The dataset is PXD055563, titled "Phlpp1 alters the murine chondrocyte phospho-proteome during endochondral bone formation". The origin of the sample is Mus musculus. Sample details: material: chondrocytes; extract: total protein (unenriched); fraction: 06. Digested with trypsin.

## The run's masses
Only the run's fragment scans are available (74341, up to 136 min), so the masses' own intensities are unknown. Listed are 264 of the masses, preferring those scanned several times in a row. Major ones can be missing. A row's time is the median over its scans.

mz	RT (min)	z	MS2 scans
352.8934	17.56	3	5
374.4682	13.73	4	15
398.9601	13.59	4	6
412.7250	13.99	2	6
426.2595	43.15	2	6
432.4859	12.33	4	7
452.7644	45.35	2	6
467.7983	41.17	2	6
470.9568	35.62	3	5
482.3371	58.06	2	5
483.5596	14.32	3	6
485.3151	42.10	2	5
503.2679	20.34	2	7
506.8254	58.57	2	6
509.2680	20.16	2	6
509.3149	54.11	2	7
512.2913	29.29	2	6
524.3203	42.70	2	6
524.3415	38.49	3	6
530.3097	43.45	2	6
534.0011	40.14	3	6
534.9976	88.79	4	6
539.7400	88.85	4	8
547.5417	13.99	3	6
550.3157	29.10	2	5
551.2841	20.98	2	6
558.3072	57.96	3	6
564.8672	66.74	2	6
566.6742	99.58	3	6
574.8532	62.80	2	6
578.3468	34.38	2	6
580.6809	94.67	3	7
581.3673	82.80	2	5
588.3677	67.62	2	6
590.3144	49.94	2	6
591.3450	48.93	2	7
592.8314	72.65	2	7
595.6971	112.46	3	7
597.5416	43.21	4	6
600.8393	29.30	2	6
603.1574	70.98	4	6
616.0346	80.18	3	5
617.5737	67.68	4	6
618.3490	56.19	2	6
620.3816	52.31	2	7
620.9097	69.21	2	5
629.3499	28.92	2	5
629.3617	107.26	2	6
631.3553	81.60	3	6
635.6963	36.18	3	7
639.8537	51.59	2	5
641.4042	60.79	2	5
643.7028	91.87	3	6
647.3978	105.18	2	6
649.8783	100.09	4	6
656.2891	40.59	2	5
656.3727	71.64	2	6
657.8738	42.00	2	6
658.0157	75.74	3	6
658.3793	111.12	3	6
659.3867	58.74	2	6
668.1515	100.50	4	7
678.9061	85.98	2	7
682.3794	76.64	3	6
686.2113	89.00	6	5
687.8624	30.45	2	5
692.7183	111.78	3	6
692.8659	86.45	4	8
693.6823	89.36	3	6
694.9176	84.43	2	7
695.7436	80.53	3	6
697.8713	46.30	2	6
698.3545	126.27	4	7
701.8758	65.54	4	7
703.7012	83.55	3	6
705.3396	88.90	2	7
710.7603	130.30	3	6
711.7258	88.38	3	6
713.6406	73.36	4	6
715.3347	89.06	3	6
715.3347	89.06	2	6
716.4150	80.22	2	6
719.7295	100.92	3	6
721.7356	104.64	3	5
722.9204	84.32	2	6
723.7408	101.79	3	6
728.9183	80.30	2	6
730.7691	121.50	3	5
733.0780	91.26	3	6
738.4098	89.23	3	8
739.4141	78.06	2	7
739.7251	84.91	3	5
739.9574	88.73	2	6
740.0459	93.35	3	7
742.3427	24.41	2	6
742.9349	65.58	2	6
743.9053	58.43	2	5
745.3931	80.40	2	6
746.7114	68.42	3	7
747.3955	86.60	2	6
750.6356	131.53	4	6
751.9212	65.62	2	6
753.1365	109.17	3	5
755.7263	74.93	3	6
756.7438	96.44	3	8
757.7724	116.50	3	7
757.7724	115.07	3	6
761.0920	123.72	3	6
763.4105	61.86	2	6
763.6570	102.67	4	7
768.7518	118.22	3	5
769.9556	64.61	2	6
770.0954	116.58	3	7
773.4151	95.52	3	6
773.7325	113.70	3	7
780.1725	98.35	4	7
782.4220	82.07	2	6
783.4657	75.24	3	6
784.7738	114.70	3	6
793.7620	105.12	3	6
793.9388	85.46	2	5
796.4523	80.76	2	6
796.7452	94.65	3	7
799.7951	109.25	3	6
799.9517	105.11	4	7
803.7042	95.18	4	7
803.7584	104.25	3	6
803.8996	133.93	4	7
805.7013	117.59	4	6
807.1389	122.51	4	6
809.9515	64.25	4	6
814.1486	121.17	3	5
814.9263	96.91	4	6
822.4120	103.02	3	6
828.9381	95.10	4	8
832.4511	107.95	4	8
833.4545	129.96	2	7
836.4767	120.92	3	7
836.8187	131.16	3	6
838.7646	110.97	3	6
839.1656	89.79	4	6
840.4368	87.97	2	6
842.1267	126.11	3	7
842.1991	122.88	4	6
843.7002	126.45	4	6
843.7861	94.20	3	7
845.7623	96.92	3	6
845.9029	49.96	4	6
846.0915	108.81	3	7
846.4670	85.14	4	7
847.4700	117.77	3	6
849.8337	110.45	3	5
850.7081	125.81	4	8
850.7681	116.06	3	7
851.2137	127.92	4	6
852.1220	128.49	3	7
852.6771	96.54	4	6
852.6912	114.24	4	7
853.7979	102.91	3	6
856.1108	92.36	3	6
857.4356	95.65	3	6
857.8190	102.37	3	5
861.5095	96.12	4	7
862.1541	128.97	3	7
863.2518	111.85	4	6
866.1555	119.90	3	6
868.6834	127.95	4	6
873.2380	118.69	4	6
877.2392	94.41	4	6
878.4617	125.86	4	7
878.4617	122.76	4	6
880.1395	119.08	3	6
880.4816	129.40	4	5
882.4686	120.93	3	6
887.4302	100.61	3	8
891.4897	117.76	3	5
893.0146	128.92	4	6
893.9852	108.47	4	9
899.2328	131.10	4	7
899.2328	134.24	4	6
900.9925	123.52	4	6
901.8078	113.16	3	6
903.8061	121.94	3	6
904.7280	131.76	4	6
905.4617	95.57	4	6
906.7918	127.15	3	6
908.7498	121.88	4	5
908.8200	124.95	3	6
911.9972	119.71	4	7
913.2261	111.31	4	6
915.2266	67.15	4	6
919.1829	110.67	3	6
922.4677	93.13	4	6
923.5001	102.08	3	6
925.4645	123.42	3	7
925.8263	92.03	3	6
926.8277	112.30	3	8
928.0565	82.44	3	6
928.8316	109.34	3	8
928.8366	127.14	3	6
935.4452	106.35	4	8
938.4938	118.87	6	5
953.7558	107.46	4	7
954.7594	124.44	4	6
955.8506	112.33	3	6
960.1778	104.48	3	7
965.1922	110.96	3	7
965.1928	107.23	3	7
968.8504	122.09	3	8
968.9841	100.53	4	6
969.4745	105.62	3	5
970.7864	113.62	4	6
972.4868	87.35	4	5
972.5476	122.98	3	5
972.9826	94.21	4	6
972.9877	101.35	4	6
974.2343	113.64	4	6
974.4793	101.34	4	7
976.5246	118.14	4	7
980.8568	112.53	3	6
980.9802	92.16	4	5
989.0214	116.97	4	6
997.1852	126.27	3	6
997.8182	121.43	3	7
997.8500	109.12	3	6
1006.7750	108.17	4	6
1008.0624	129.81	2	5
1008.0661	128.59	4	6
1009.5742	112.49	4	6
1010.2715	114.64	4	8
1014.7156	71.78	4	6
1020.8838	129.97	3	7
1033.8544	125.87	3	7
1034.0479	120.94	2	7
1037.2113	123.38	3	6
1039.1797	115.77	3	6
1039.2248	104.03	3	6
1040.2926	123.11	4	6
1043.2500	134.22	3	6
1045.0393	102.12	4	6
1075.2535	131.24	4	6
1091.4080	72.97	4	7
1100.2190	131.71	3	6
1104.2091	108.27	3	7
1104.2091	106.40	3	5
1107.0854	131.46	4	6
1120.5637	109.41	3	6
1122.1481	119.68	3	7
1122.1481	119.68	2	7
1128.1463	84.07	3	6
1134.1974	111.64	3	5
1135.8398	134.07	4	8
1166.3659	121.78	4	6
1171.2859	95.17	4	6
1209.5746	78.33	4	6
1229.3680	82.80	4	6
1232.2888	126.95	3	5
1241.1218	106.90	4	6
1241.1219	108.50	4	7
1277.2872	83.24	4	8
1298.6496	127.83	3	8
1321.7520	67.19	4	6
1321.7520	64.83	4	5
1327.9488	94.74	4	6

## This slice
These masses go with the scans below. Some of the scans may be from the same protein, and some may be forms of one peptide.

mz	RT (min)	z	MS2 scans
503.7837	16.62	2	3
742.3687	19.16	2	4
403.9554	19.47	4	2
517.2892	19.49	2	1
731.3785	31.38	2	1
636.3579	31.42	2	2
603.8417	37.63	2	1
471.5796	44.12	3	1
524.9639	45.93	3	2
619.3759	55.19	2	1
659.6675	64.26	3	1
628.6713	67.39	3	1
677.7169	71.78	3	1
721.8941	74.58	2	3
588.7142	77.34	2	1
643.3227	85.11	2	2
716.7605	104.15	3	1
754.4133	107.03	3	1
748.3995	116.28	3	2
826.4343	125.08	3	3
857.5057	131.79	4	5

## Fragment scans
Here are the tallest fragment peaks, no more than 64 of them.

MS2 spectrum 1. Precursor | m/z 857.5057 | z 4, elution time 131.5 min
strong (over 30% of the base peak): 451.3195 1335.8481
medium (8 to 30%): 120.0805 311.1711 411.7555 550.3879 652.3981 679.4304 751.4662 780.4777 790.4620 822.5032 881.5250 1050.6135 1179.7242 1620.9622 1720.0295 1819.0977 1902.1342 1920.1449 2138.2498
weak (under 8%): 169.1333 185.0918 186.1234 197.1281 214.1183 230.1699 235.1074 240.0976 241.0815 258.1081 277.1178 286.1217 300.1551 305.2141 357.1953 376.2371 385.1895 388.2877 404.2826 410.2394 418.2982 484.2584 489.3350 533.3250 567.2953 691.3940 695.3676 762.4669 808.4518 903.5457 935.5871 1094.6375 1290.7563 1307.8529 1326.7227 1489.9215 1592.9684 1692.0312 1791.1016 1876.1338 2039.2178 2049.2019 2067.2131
Assignments:
y4++: 411.7555
y1+: 451.3195
y4+: 822.5032
y5+: 935.5871
y11-H2O+: 1920.1449
y12-H2O+: 2049.2019
y12+: 2067.2131
Potential peptides:
1. [+304.2071]-C[+57.0215]LENRVAVLENQNK[+304.2071]TLIEELK[+304.2071] with an M+1 precursor (confidence 0.30)

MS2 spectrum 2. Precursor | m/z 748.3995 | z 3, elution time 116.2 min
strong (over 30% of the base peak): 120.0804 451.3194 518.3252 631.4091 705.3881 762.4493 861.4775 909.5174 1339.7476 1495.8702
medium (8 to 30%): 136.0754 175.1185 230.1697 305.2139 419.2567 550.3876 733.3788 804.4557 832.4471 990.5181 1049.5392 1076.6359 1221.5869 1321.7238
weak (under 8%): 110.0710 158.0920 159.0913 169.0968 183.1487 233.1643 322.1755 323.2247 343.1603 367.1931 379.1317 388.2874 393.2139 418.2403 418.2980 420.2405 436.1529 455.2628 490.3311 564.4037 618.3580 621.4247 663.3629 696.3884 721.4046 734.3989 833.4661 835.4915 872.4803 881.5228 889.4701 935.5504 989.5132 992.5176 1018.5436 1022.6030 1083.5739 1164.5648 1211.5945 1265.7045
Assignments:
imm(F): 120.0804
y1-NH3+: 158.0920
y1+: 175.1185
cleaved tag: 305.2139
int LGDG: 343.1603
y4+: 418.2403
b1+: 419.2567
a2+: 490.3311
b2+: 518.3252
y6+: 618.3580
b3+: 631.4091
y7+: 705.3881
b4+: 762.4493
y8+: 804.4557
y9+: 861.4775
a5+: 881.5228
b5+: 909.5174
y10+: 992.5176
b6+: 1022.6030
y11+: 1049.5392
y12+: 1164.5648
y13+: 1221.5869
Potential peptides:
1. [+304.2071]-NVIMFLGDGMGVSTVTAAR (confidence 0.99)

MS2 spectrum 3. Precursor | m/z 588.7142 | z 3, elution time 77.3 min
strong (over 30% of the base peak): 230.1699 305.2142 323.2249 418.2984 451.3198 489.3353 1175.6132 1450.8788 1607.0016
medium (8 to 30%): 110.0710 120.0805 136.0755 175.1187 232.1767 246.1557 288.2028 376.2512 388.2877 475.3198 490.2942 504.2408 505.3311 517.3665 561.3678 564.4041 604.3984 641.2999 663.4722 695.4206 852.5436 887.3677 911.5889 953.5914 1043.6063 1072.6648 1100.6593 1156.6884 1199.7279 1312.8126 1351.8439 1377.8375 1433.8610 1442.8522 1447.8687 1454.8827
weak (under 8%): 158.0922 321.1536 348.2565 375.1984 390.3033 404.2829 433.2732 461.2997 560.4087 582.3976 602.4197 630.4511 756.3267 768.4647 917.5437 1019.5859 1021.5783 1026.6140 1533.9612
Assignments:
imm(F): 120.0805
cleaved tag: 305.2142
y1+: 451.3198
y2+: 564.4041
y3+: 663.4722
b2+: 852.5436
y5+: 911.5889
b3+: 953.5914
y6+: 1026.6140
a4+: 1072.6648
b4+: 1100.6593
b5+: 1199.7279
b6+: 1312.8126
Potential peptides:
1. [+304.2071]-K[+304.2071]DTFVLK[+304.2071] with an M+1 precursor (confidence 0.99)

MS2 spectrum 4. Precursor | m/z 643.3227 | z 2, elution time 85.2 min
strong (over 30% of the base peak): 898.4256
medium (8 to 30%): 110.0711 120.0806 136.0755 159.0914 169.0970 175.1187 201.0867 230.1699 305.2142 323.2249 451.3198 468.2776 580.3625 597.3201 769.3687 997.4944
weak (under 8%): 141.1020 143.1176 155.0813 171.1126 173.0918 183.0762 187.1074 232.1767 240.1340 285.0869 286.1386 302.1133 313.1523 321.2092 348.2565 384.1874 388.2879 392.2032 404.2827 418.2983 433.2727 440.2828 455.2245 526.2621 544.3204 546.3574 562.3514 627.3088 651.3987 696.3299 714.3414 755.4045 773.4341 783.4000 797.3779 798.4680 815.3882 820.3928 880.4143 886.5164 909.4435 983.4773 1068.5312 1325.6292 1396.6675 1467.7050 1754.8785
Assignments: -
Potential peptides: no peptide assigned

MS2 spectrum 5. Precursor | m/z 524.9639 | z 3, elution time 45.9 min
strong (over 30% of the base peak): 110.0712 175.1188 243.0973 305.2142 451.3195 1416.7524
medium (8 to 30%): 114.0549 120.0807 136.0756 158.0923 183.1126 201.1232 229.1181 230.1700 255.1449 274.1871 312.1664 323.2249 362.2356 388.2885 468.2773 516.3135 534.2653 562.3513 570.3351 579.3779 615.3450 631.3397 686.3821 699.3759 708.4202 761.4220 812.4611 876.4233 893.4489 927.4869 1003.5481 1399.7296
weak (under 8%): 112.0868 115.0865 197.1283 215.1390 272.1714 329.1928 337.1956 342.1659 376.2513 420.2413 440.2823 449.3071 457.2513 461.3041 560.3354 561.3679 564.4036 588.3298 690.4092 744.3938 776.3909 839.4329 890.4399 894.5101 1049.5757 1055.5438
Assignments:
imm(R-NH3): 112.0868
y1-NH3+: 158.0923
y1+: 175.1188
y2-NH3+: 255.1449
y2+: 272.1714
cleaved tag: 305.2142
y3-NH3+: 312.1664
y3+: 329.1928
b1+: 362.2356
y4+: 457.2513
y5+: 570.3351
y6+: 699.3759
b4-NH3+: 744.3938
b4+: 761.4220
y7+: 812.4611
y8+: 927.4869
b6+: 1003.5481
y9+: 1055.5438
Potential peptides:
1. [+304.2071]-GRQDLEIQGPR (confidence 0.99)

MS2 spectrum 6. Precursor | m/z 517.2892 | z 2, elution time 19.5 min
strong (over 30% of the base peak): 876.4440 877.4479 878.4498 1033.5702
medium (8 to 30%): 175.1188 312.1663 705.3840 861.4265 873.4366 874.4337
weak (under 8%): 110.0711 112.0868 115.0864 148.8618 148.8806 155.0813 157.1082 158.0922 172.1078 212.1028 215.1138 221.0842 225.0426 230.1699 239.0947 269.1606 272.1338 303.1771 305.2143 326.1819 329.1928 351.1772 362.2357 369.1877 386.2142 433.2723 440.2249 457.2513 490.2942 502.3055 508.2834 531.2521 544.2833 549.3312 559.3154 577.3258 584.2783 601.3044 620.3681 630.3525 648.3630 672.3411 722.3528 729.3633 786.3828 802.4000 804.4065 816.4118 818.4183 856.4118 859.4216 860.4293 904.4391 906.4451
Assignments:
imm(R-NH3): 112.0868
y1-H2O+: 157.1082
y1-NH3+: 158.0922
y1+: 175.1188
y2-NH3+: 215.1138
cleaved tag: 305.2143
y3-NH3+: 312.1663
y3+: 329.1928
b1+: 362.2357
y4-NH3+: 369.1877
y4+: 386.2142
b2+: 433.2723
y5-NH3+: 440.2249
y5+: 457.2513
b3+: 490.2942
p-H2O++: 508.2834
y6+: 544.2833
a4+: 549.3312
b4-H2O+: 559.3154
b4+: 577.3258
y7-NH3+: 584.2783
y7+: 601.3044
a5+: 620.3681
b5-H2O+: 630.3525
b5+: 648.3630
y8+: 672.3411
b6+: 705.3840
p+: 1033.5702
Potential peptides:
1. [+304.2071]-GAGSAGPGR (confidence 0.99)

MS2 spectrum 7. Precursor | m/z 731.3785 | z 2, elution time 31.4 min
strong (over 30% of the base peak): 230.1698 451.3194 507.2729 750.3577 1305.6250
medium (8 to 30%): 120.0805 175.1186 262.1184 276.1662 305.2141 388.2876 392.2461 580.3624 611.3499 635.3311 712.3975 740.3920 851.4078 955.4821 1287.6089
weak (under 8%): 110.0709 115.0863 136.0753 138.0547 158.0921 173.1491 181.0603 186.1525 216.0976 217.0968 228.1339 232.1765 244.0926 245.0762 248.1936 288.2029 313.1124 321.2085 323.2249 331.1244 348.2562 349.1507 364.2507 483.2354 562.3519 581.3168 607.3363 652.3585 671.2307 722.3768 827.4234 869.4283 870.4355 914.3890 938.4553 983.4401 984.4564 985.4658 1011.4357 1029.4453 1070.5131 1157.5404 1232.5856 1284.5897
Assignments:
cleaved tag: 305.2141
a1+: 364.2507
b1+: 392.2461
y1+: 451.3194
b2+: 507.2729
a3+: 607.3363
y2+: 611.3499
b3+: 635.3311
y3+: 712.3975
p-H2O++: 722.3768
b4+: 750.3577
y4+: 827.4234
b5+: 851.4078
y5-NH3+: 938.4553
y5+: 955.4821
a6+: 983.4401
b6+: 1011.4357
y6+: 1070.5131
Potential peptides:
1. [+304.2071]-SDQDTC[+57.0215]K[+304.2071] (confidence 0.99)

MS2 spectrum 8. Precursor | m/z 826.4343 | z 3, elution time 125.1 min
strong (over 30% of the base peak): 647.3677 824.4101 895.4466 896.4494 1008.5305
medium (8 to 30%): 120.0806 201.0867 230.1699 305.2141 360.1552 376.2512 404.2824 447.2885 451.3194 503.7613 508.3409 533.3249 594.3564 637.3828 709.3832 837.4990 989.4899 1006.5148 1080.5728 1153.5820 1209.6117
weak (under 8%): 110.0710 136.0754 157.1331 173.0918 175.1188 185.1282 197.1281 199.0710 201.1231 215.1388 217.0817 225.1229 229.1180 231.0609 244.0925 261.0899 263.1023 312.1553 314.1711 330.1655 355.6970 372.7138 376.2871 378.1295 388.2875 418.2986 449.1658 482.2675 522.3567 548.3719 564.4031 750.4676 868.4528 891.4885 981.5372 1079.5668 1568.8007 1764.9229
Assignments:
imm(F): 120.0806
cleaved tag: 305.2141
int SLE-H2O: 312.1553
int SLE: 330.1655
int PFD: 360.1552
a1+: 376.2871
b1+: 404.2824
y1+: 451.3194
y2+: 508.3409
b2+: 533.3249
y3+: 637.3828
b3+: 647.3677
y4+: 750.4676
y5+: 837.4990
b5+: 891.4885
b6-NH3+: 989.4899
b6+: 1006.5148
b7+: 1153.5820
y11-H2O+: 1568.8007
Potential peptides:
1. [+304.2071]-VENPFDFMENISLEGK[+304.2071] (confidence 0.99)

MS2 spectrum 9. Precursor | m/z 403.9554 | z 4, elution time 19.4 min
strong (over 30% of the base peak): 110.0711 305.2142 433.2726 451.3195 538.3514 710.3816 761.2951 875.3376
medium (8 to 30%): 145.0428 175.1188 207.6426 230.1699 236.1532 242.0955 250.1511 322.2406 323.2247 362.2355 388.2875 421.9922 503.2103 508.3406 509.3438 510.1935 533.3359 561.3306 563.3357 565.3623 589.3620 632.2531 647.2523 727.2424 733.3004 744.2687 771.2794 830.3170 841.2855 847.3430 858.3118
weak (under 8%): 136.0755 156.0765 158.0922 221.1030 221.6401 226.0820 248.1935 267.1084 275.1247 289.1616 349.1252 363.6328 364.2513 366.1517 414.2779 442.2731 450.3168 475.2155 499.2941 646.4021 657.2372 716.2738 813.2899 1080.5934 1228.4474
Assignments:
imm(H): 110.0711
cleaved tag: 305.2142
b3-NH3+: 349.1252
b3+: 366.1517
y1+: 451.3195
a4+: 475.2155
b4+: 503.2103
int HEEN: 510.1935
y2+: 538.3514
b5+: 632.2531
a6+: 733.3004
b6-NH3+: 744.2687
b6+: 761.2951
a7+: 847.3430
b7-NH3+: 858.3118
b7+: 875.3376
Potential peptides:
1. NNHHEENISSK[+304.2071] (confidence 0.99)

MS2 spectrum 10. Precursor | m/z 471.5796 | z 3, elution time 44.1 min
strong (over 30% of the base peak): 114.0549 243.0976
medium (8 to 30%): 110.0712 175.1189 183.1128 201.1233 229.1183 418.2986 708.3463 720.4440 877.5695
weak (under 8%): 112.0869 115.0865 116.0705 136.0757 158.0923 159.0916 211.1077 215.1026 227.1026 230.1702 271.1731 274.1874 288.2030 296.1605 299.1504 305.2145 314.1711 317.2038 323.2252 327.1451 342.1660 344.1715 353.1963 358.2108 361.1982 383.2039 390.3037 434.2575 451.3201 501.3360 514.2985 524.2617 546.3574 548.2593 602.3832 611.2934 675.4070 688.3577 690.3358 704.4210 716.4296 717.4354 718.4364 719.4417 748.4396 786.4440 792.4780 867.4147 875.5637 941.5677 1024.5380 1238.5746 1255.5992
Assignments:
imm(R-NH3): 112.0869
imm(Y): 136.0757
y1-NH3+: 158.0923
imm(W): 159.0916
y1+: 175.1189
cleaved tag: 305.2145
y2-NH3+: 344.1715
b3++: 353.1963
y2+: 361.1982
b1+: 434.2575
y3+: 524.2617
y4+: 611.2934
b3-NH3+: 688.3577
y5-H2O+: 690.3358
y5+: 708.3463
Potential peptides:
1. [+304.2071]-ERDPSYWR (confidence 0.90)

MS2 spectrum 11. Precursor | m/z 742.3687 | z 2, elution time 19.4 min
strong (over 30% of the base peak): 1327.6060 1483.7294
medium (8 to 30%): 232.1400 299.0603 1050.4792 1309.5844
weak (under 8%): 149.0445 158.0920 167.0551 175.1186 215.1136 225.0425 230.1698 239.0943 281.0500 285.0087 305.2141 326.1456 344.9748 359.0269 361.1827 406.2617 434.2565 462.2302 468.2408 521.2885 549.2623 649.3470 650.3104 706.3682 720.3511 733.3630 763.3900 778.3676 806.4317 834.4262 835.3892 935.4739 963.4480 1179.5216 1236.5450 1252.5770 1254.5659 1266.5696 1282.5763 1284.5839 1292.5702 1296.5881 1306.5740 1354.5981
Assignments:
y1-NH3+: 158.0920
y1+: 175.1186
y2-NH3+: 215.1136
y2+: 232.1400
cleaved tag: 305.2141
y3+: 361.1827
a1+: 406.2617
b1+: 434.2565
y4+: 462.2302
b2+: 521.2885
y5+: 549.2623
b3+: 649.3470
y6+: 650.3104
b4+: 706.3682
p-H2O++: 733.3630
b5+: 763.3900
y8+: 778.3676
a6+: 806.4317
b6+: 834.4262
y9+: 835.3892
b7+: 935.4739
y10+: 963.4480
y11+: 1050.4792
p+: 1483.7294
Potential peptides:
1. [+304.2071]-ESQGGATSTEGR (confidence 0.99)

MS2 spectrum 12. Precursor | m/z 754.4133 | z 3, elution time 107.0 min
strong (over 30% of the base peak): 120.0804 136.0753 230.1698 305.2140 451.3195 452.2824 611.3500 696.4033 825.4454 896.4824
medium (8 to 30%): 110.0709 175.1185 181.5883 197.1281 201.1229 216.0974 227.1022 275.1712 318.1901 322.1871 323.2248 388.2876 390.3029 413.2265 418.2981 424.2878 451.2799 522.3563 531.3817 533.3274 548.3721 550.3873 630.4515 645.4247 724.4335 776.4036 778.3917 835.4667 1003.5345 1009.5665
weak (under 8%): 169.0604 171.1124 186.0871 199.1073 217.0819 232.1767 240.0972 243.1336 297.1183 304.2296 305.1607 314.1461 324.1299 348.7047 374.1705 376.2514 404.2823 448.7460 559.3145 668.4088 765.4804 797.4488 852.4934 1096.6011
Assignments:
imm(F): 120.0804
int QG: 186.0871
int LS: 201.1229
int SQ: 216.0974
cleaved tag: 305.2140
int QGQ: 314.1461
int PFE: 374.1705
a1+: 424.2878
y1+: 451.3195
b1+: 452.2824
y2+: 611.3500
a3+: 668.4088
b3+: 696.4033
y3+: 724.4335
a4+: 797.4488
b4+: 825.4454
y4-NH3+: 835.4667
y4+: 852.4934
b5+: 896.4824
b6+: 1009.5665
b7+: 1096.6011
Potential peptides:
1. [+304.2071]-FPFEALSQGQQLC[+57.0215]K[+304.2071] (confidence 0.99)

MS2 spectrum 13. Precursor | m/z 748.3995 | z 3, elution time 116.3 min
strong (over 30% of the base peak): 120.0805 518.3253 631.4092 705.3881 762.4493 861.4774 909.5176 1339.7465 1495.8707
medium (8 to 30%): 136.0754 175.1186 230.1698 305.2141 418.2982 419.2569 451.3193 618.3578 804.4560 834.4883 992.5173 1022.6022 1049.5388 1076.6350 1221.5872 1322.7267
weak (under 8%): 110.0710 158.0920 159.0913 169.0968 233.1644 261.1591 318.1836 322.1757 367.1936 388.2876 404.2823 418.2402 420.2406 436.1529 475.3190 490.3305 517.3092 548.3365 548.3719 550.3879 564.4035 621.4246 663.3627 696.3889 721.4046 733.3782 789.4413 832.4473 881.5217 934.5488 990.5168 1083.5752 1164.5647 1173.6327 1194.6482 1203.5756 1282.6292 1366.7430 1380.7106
The same precursor as scan 2 and at about the same time. Shared peaks include that scan's y6+, y7+, y8+, y9+, y10+, y11+, y12+ and y13+.
Assignments:
imm(F): 120.0805
y1-NH3+: 158.0920
y1+: 175.1186
int FL-CO: 233.1644
int FL: 261.1591
cleaved tag: 305.2141
int FLG: 318.1836
y4+: 418.2402
b1+: 419.2569
a2+: 490.3305
y5+: 517.3092
b2+: 518.3253
y6+: 618.3578
b3+: 631.4092
y7+: 705.3881
b4+: 762.4493
y8+: 804.4560
y9+: 861.4774
a5+: 881.5217
b5+: 909.5176
y10+: 992.5173
b6+: 1022.6022
y11+: 1049.5388
y12+: 1164.5647
b8+: 1194.6482
y13-H2O+: 1203.5756
y13+: 1221.5872
Potential peptides:
1. [+304.2071]-NVIMFLGDGMGVSTVTAAR (confidence 0.99)

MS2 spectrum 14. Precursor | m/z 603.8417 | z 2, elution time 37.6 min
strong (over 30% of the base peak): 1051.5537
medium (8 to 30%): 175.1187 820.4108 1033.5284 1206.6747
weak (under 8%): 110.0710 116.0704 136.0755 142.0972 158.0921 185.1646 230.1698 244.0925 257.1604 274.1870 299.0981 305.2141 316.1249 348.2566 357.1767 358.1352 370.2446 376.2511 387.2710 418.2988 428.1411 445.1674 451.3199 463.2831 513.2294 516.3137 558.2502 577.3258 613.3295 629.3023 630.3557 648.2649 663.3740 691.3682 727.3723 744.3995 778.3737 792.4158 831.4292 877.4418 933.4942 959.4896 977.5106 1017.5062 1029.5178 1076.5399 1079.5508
Assignments:
y1-NH3+: 158.0921
y1+: 175.1187
y2-NH3+: 257.1604
y2+: 274.1870
cleaved tag: 305.2141
int SNN: 316.1249
a1+: 348.2566
int NEL: 357.1767
int NNE: 358.1352
y3-NH3+: 370.2446
b1+: 376.2511
y3+: 387.2710
int SNNE: 445.1674
b2+: 463.2831
y4+: 516.3137
b3+: 577.3258
y5-NH3+: 613.3295
y5+: 630.3557
a4+: 663.3740
b4+: 691.3682
y6-NH3+: 727.3723
y6+: 744.3995
a5+: 792.4158
b5+: 820.4108
y7+: 831.4292
b6+: 933.4942
p+: 1206.6747
Potential peptides:
1. [+304.2071]-ASNNELVR (confidence 0.99)

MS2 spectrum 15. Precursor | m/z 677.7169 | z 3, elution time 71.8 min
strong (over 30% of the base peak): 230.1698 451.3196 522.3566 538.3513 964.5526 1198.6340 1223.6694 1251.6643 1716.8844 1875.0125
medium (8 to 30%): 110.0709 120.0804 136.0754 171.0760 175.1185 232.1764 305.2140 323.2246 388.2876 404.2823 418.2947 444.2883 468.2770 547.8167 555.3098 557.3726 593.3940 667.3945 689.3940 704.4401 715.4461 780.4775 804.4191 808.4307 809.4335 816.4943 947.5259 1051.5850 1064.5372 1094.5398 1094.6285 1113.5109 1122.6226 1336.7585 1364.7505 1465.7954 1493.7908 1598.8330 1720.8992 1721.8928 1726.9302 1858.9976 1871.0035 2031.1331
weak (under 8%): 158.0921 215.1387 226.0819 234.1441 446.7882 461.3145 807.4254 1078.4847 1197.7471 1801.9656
Assignments:
imm(F): 120.0804
cleaved tag: 305.2140
y1+: 451.3196
b1+: 461.3145
y2+: 538.3513
b2-NH3+: 557.3726
y3+: 667.3945
b3-NH3+: 704.4401
y4+: 780.4775
b5-NH3+: 947.5259
b5+: 964.5526
b6+: 1051.5850
a7+: 1094.6285
b7+: 1122.6226
a8+: 1223.6694
b8+: 1251.6643
a9+: 1336.7585
b9+: 1364.7505
a10+: 1465.7954
b10+: 1493.7908
p+: 2031.1331
Potential peptides:
1. [+304.2071]-RIFQDSAELESK[+304.2071] (confidence 0.99)

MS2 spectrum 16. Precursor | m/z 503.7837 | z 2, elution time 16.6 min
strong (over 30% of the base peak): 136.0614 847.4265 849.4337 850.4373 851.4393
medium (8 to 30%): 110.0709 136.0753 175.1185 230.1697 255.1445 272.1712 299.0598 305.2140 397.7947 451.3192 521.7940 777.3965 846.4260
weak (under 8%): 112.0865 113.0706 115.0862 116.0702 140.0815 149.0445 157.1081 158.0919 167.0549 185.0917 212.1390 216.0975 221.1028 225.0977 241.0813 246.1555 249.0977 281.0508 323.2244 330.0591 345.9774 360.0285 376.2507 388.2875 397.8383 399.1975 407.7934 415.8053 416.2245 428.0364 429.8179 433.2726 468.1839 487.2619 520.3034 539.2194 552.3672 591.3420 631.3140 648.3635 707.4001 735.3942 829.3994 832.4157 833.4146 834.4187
Assignments:
imm(R-NH3): 112.0865
y1-H2O+: 157.1081
y1-NH3+: 158.0919
y1+: 175.1185
y2-NH3+: 255.1445
y2+: 272.1712
cleaved tag: 305.2140
b1+: 376.2507
b2+: 433.2726
y4+: 487.2619
b3+: 520.3034
y6+: 631.3140
a5+: 707.4001
b5+: 735.3942
Potential peptides:
1. [+304.2071]-AGSSQPR (confidence 0.45)

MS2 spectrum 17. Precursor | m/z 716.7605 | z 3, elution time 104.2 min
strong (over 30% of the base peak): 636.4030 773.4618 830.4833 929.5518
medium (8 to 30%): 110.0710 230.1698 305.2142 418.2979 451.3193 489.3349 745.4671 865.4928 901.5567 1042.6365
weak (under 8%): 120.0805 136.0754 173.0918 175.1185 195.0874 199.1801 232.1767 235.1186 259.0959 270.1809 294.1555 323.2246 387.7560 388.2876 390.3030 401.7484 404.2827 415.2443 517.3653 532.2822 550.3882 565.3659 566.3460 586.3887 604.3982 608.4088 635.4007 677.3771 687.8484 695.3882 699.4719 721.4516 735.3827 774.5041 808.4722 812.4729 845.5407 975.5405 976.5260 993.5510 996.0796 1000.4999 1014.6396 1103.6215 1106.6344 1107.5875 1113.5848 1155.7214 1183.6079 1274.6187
Assignments:
imm(H): 110.0710
imm(F): 120.0805
int HG: 195.0874
int GVL: 270.1809
int HGV: 294.1555
cleaved tag: 305.2142
a1+: 390.3030
b1+: 418.2979
y1+: 451.3193
b2+: 489.3349
y2+: 566.3460
a3+: 608.4088
b3+: 636.4030
y3-H2O+: 677.3771
y3+: 695.3882
a4+: 745.4671
b4+: 773.4618
y4+: 808.4722
b5-H2O+: 812.4729
b5+: 830.4833
y5+: 865.4928
a6+: 901.5567
b6+: 929.5518
y6-H2O+: 975.5405
y6-NH3+: 976.5260
y6+: 993.5510
a7+: 1014.6396
b7+: 1042.6365
y7+: 1106.6344
b8+: 1155.7214
Potential peptides:
1. [+304.2071]-LAFHGVLLQGLEDK[+304.2071] (confidence 0.99)

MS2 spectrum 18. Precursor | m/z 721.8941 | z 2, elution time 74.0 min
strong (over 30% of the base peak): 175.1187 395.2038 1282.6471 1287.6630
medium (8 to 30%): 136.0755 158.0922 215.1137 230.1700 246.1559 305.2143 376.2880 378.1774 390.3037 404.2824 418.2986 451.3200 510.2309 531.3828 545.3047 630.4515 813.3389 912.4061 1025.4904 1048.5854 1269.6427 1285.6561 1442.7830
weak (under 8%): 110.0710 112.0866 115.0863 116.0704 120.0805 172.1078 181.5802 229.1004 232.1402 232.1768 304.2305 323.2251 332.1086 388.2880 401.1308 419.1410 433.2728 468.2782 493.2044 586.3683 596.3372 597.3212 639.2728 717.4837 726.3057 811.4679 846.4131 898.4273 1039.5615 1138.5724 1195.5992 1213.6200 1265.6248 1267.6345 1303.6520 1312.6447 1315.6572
Assignments:
imm(R-NH3): 112.0866
imm(Y): 136.0755
y1-NH3+: 158.0922
y1+: 175.1187
y2-NH3+: 215.1137
y2+: 232.1402
cleaved tag: 305.2143
int SED: 332.1086
y3-NH3+: 378.1774
a1+: 390.3037
y3+: 395.2038
b1+: 418.2986
int SSED: 419.1410
y4-NH3+: 493.2044
y4+: 510.2309
b2+: 531.3828
b3+: 630.4515
y5+: 639.2728
b4+: 717.4837
y6+: 726.3057
y7+: 813.3389
y8+: 912.4061
y9+: 1025.4904
b7+: 1048.5854
p+: 1442.7830
Potential peptides:
1. [+304.2071]-LLVSSEDYGR (confidence 0.99)

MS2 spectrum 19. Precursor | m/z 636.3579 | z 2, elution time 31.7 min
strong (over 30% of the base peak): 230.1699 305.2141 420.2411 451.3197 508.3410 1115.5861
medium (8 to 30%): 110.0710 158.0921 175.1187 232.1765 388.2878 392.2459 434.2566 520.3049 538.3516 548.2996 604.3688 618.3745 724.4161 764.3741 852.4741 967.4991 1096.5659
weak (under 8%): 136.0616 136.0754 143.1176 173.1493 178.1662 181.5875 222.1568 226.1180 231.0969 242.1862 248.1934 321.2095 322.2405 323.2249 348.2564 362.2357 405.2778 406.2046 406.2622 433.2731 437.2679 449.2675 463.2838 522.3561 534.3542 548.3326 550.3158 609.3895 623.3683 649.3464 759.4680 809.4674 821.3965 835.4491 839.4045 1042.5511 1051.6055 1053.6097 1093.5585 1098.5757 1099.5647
Assignments:
cleaved tag: 305.2141
b1+: 362.2357
a2+: 405.2778
b2+: 433.2731
y1+: 451.3197
y2+: 508.3410
b3+: 520.3049
y3+: 623.3683
b4+: 649.3464
b5+: 764.3741
b6+: 821.3965
Potential peptides:
1. [+304.2071]-GASEDGK[+304.2071] (confidence 0.75)

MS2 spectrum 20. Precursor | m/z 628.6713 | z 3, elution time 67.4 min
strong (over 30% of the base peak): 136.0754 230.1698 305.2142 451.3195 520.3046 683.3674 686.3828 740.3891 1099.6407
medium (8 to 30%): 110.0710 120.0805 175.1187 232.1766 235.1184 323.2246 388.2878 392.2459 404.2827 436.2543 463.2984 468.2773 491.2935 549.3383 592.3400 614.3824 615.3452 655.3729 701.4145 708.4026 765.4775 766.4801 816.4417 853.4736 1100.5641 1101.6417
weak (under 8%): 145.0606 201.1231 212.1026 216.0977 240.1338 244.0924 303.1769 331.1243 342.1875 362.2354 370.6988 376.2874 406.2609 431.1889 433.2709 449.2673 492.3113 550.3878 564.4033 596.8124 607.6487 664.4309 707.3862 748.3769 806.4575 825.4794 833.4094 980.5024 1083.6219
Assignments:
imm(Y): 136.0754
int SGA: 216.0977
int GAD: 244.0924
cleaved tag: 305.2142
int SGAD: 331.1243
b1+: 362.2354
b2+: 449.2673
y1+: 451.3195
a3+: 492.3113
b3+: 520.3046
y2+: 614.3824
a4+: 655.3729
b4+: 683.3674
y3+: 701.4145
b5+: 740.3891
y4+: 816.4417
a6+: 825.4794
b6+: 853.4736
Potential peptides:
1. [+304.2071]-GSAYGLSGADSYK[+304.2071] (confidence 0.99)

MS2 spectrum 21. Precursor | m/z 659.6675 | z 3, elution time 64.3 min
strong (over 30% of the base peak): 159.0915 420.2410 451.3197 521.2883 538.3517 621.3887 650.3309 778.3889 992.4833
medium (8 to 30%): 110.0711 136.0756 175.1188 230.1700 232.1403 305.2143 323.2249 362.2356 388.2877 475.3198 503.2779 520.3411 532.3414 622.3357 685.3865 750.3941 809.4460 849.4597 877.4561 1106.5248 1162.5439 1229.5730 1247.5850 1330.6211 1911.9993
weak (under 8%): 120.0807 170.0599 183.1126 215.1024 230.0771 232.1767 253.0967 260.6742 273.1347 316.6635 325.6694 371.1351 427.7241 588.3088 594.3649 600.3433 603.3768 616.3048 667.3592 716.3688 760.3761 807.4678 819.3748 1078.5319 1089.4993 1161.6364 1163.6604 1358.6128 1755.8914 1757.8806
Assignments:
imm(W): 159.0915
int VD: 215.1024
int DN: 230.0771
y2-H2O++: 260.6742
cleaved tag: 305.2143
b1+: 420.2410
y4-NH3++: 427.7241
y1+: 451.3197
b2-H2O+: 503.2779
y2-H2O+: 520.3411
b2+: 521.2883
y2+: 538.3517
y3-CH4SO+: 621.3887
a3+: 622.3357
b3+: 650.3309
y3+: 685.3865
a4+: 750.3941
b4-H2O+: 760.3761
b4+: 778.3889
y4-CH4SO+: 807.4678
a5+: 849.4597
b5+: 877.4561
b6+: 992.4833
a7+: 1078.5319
b7-NH3+: 1089.4993
b7+: 1106.5248
Potential peptides:
1. [+304.2071]-DTEQVDNWM[+15.9949]SK[+304.2071] (confidence 0.99)

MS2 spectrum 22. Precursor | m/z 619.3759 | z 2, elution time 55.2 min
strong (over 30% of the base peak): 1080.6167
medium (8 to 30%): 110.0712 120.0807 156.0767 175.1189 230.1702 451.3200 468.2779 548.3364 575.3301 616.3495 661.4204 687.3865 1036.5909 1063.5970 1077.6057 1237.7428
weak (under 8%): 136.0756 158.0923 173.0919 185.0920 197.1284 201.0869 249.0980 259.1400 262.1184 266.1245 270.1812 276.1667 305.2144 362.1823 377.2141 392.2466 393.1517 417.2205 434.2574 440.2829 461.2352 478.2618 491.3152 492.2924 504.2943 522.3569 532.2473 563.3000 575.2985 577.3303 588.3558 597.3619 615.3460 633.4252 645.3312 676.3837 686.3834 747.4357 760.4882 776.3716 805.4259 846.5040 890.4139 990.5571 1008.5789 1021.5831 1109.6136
Assignments:
y1-NH3+: 158.0923
y1+: 175.1189
y2-NH3+: 259.1400
y2+: 276.1667
cleaved tag: 305.2144
y3+: 377.2141
b1+: 392.2466
y4-NH3+: 461.2352
y4+: 478.2618
b2+: 491.3152
b3+: 548.3364
y5+: 577.3303
a4+: 633.4252
b4+: 661.4204
y7+: 747.4357
b5+: 760.4882
y8+: 846.5040
p+: 1237.7428
Potential peptides:
1. [+304.2071]-SVGIVTTTR (confidence 0.99)

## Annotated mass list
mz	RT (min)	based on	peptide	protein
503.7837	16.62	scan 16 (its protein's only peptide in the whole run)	[+304.2071]-AGSSQPR (only a guess)	Cux1, if the peptide is right (rests on one peptide)
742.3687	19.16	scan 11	[+304.2071]-ESQGGATSTEGR	Spart
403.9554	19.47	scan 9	NNHHEENISSK[+304.2071]	Sptan1
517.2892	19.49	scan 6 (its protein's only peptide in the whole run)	[+304.2071]-GAGSAGPGR	Gxylt1 (rests on one peptide)
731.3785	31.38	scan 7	[+304.2071]-SDQDTC[+57.0215]K[+304.2071]	Slc12a2
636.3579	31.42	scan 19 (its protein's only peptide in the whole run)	[+304.2071]-GASEDGK[+304.2071] (uncertain)	Lmx1a, if the peptide is right (rests on one peptide)
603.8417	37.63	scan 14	[+304.2071]-ASNNELVR	Rps8
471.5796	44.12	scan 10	[+304.2071]-ERDPSYWR	Alpl
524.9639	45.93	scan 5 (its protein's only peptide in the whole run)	[+304.2071]-GRQDLEIQGPR	Trappc8 (rests on one peptide)
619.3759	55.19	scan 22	[+304.2071]-SVGIVTTTR	Alpl
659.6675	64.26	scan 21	[+304.2071]-DTEQVDNWM[+15.9949]SK[+304.2071]	Sptan1
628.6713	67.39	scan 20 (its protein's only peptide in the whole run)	[+304.2071]-GSAYGLSGADSYK[+304.2071]	Rbm5 (rests on one peptide)
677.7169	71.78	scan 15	[+304.2071]-RIFQDSAELESK[+304.2071]	Rrm2
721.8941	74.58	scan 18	[+304.2071]-LLVSSEDYGR	Sptan1
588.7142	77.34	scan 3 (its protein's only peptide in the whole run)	[+304.2071]-K[+304.2071]DTFVLK[+304.2071] with an M+1 precursor	Arhgdib (rests on one peptide)
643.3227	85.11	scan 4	not assigned	-
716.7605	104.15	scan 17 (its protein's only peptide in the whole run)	[+304.2071]-LAFHGVLLQGLEDK[+304.2071]	Eefsec (rests on one peptide)
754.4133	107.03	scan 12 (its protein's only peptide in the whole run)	[+304.2071]-FPFEALSQGQQLC[+57.0215]K[+304.2071]	Fam76a (rests on one peptide)
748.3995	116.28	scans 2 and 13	[+304.2071]-NVIMFLGDGMGVSTVTAAR	Alpl
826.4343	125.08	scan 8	[+304.2071]-VENPFDFMENISLEGK[+304.2071]	Rrm2
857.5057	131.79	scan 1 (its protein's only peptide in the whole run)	[+304.2071]-C[+57.0215]LENRVAVLENQNK[+304.2071]TLIEELK[+304.2071] with an M+1 precursor (only a guess)	Creb1 (or a close relative), if the peptide is right (rests on one peptide)

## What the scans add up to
- Scans 2, 10, 13 and 22: 3 peptides of Alkaline phosphatase, tissue-nonspecific isozyme (Alpl, P09242). These scans cover residues 23-30, 53-71 and 160-168 of its 524 residues.
- Scans 8 and 15: 2 peptides of Ribonucleoside-diphosphate reductase subunit M2 (Rrm2, P11157). These scans cover residues 50-61 and 344-359 of its 390 residues.
- Scans 9, 18 and 21: 3 peptides of Spectrin alpha chain, non-erythrocytic 1 (Sptan1, P16546). These scans cover residues 475-485, 1785-1794 and 1940-1950 of its 2472 residues.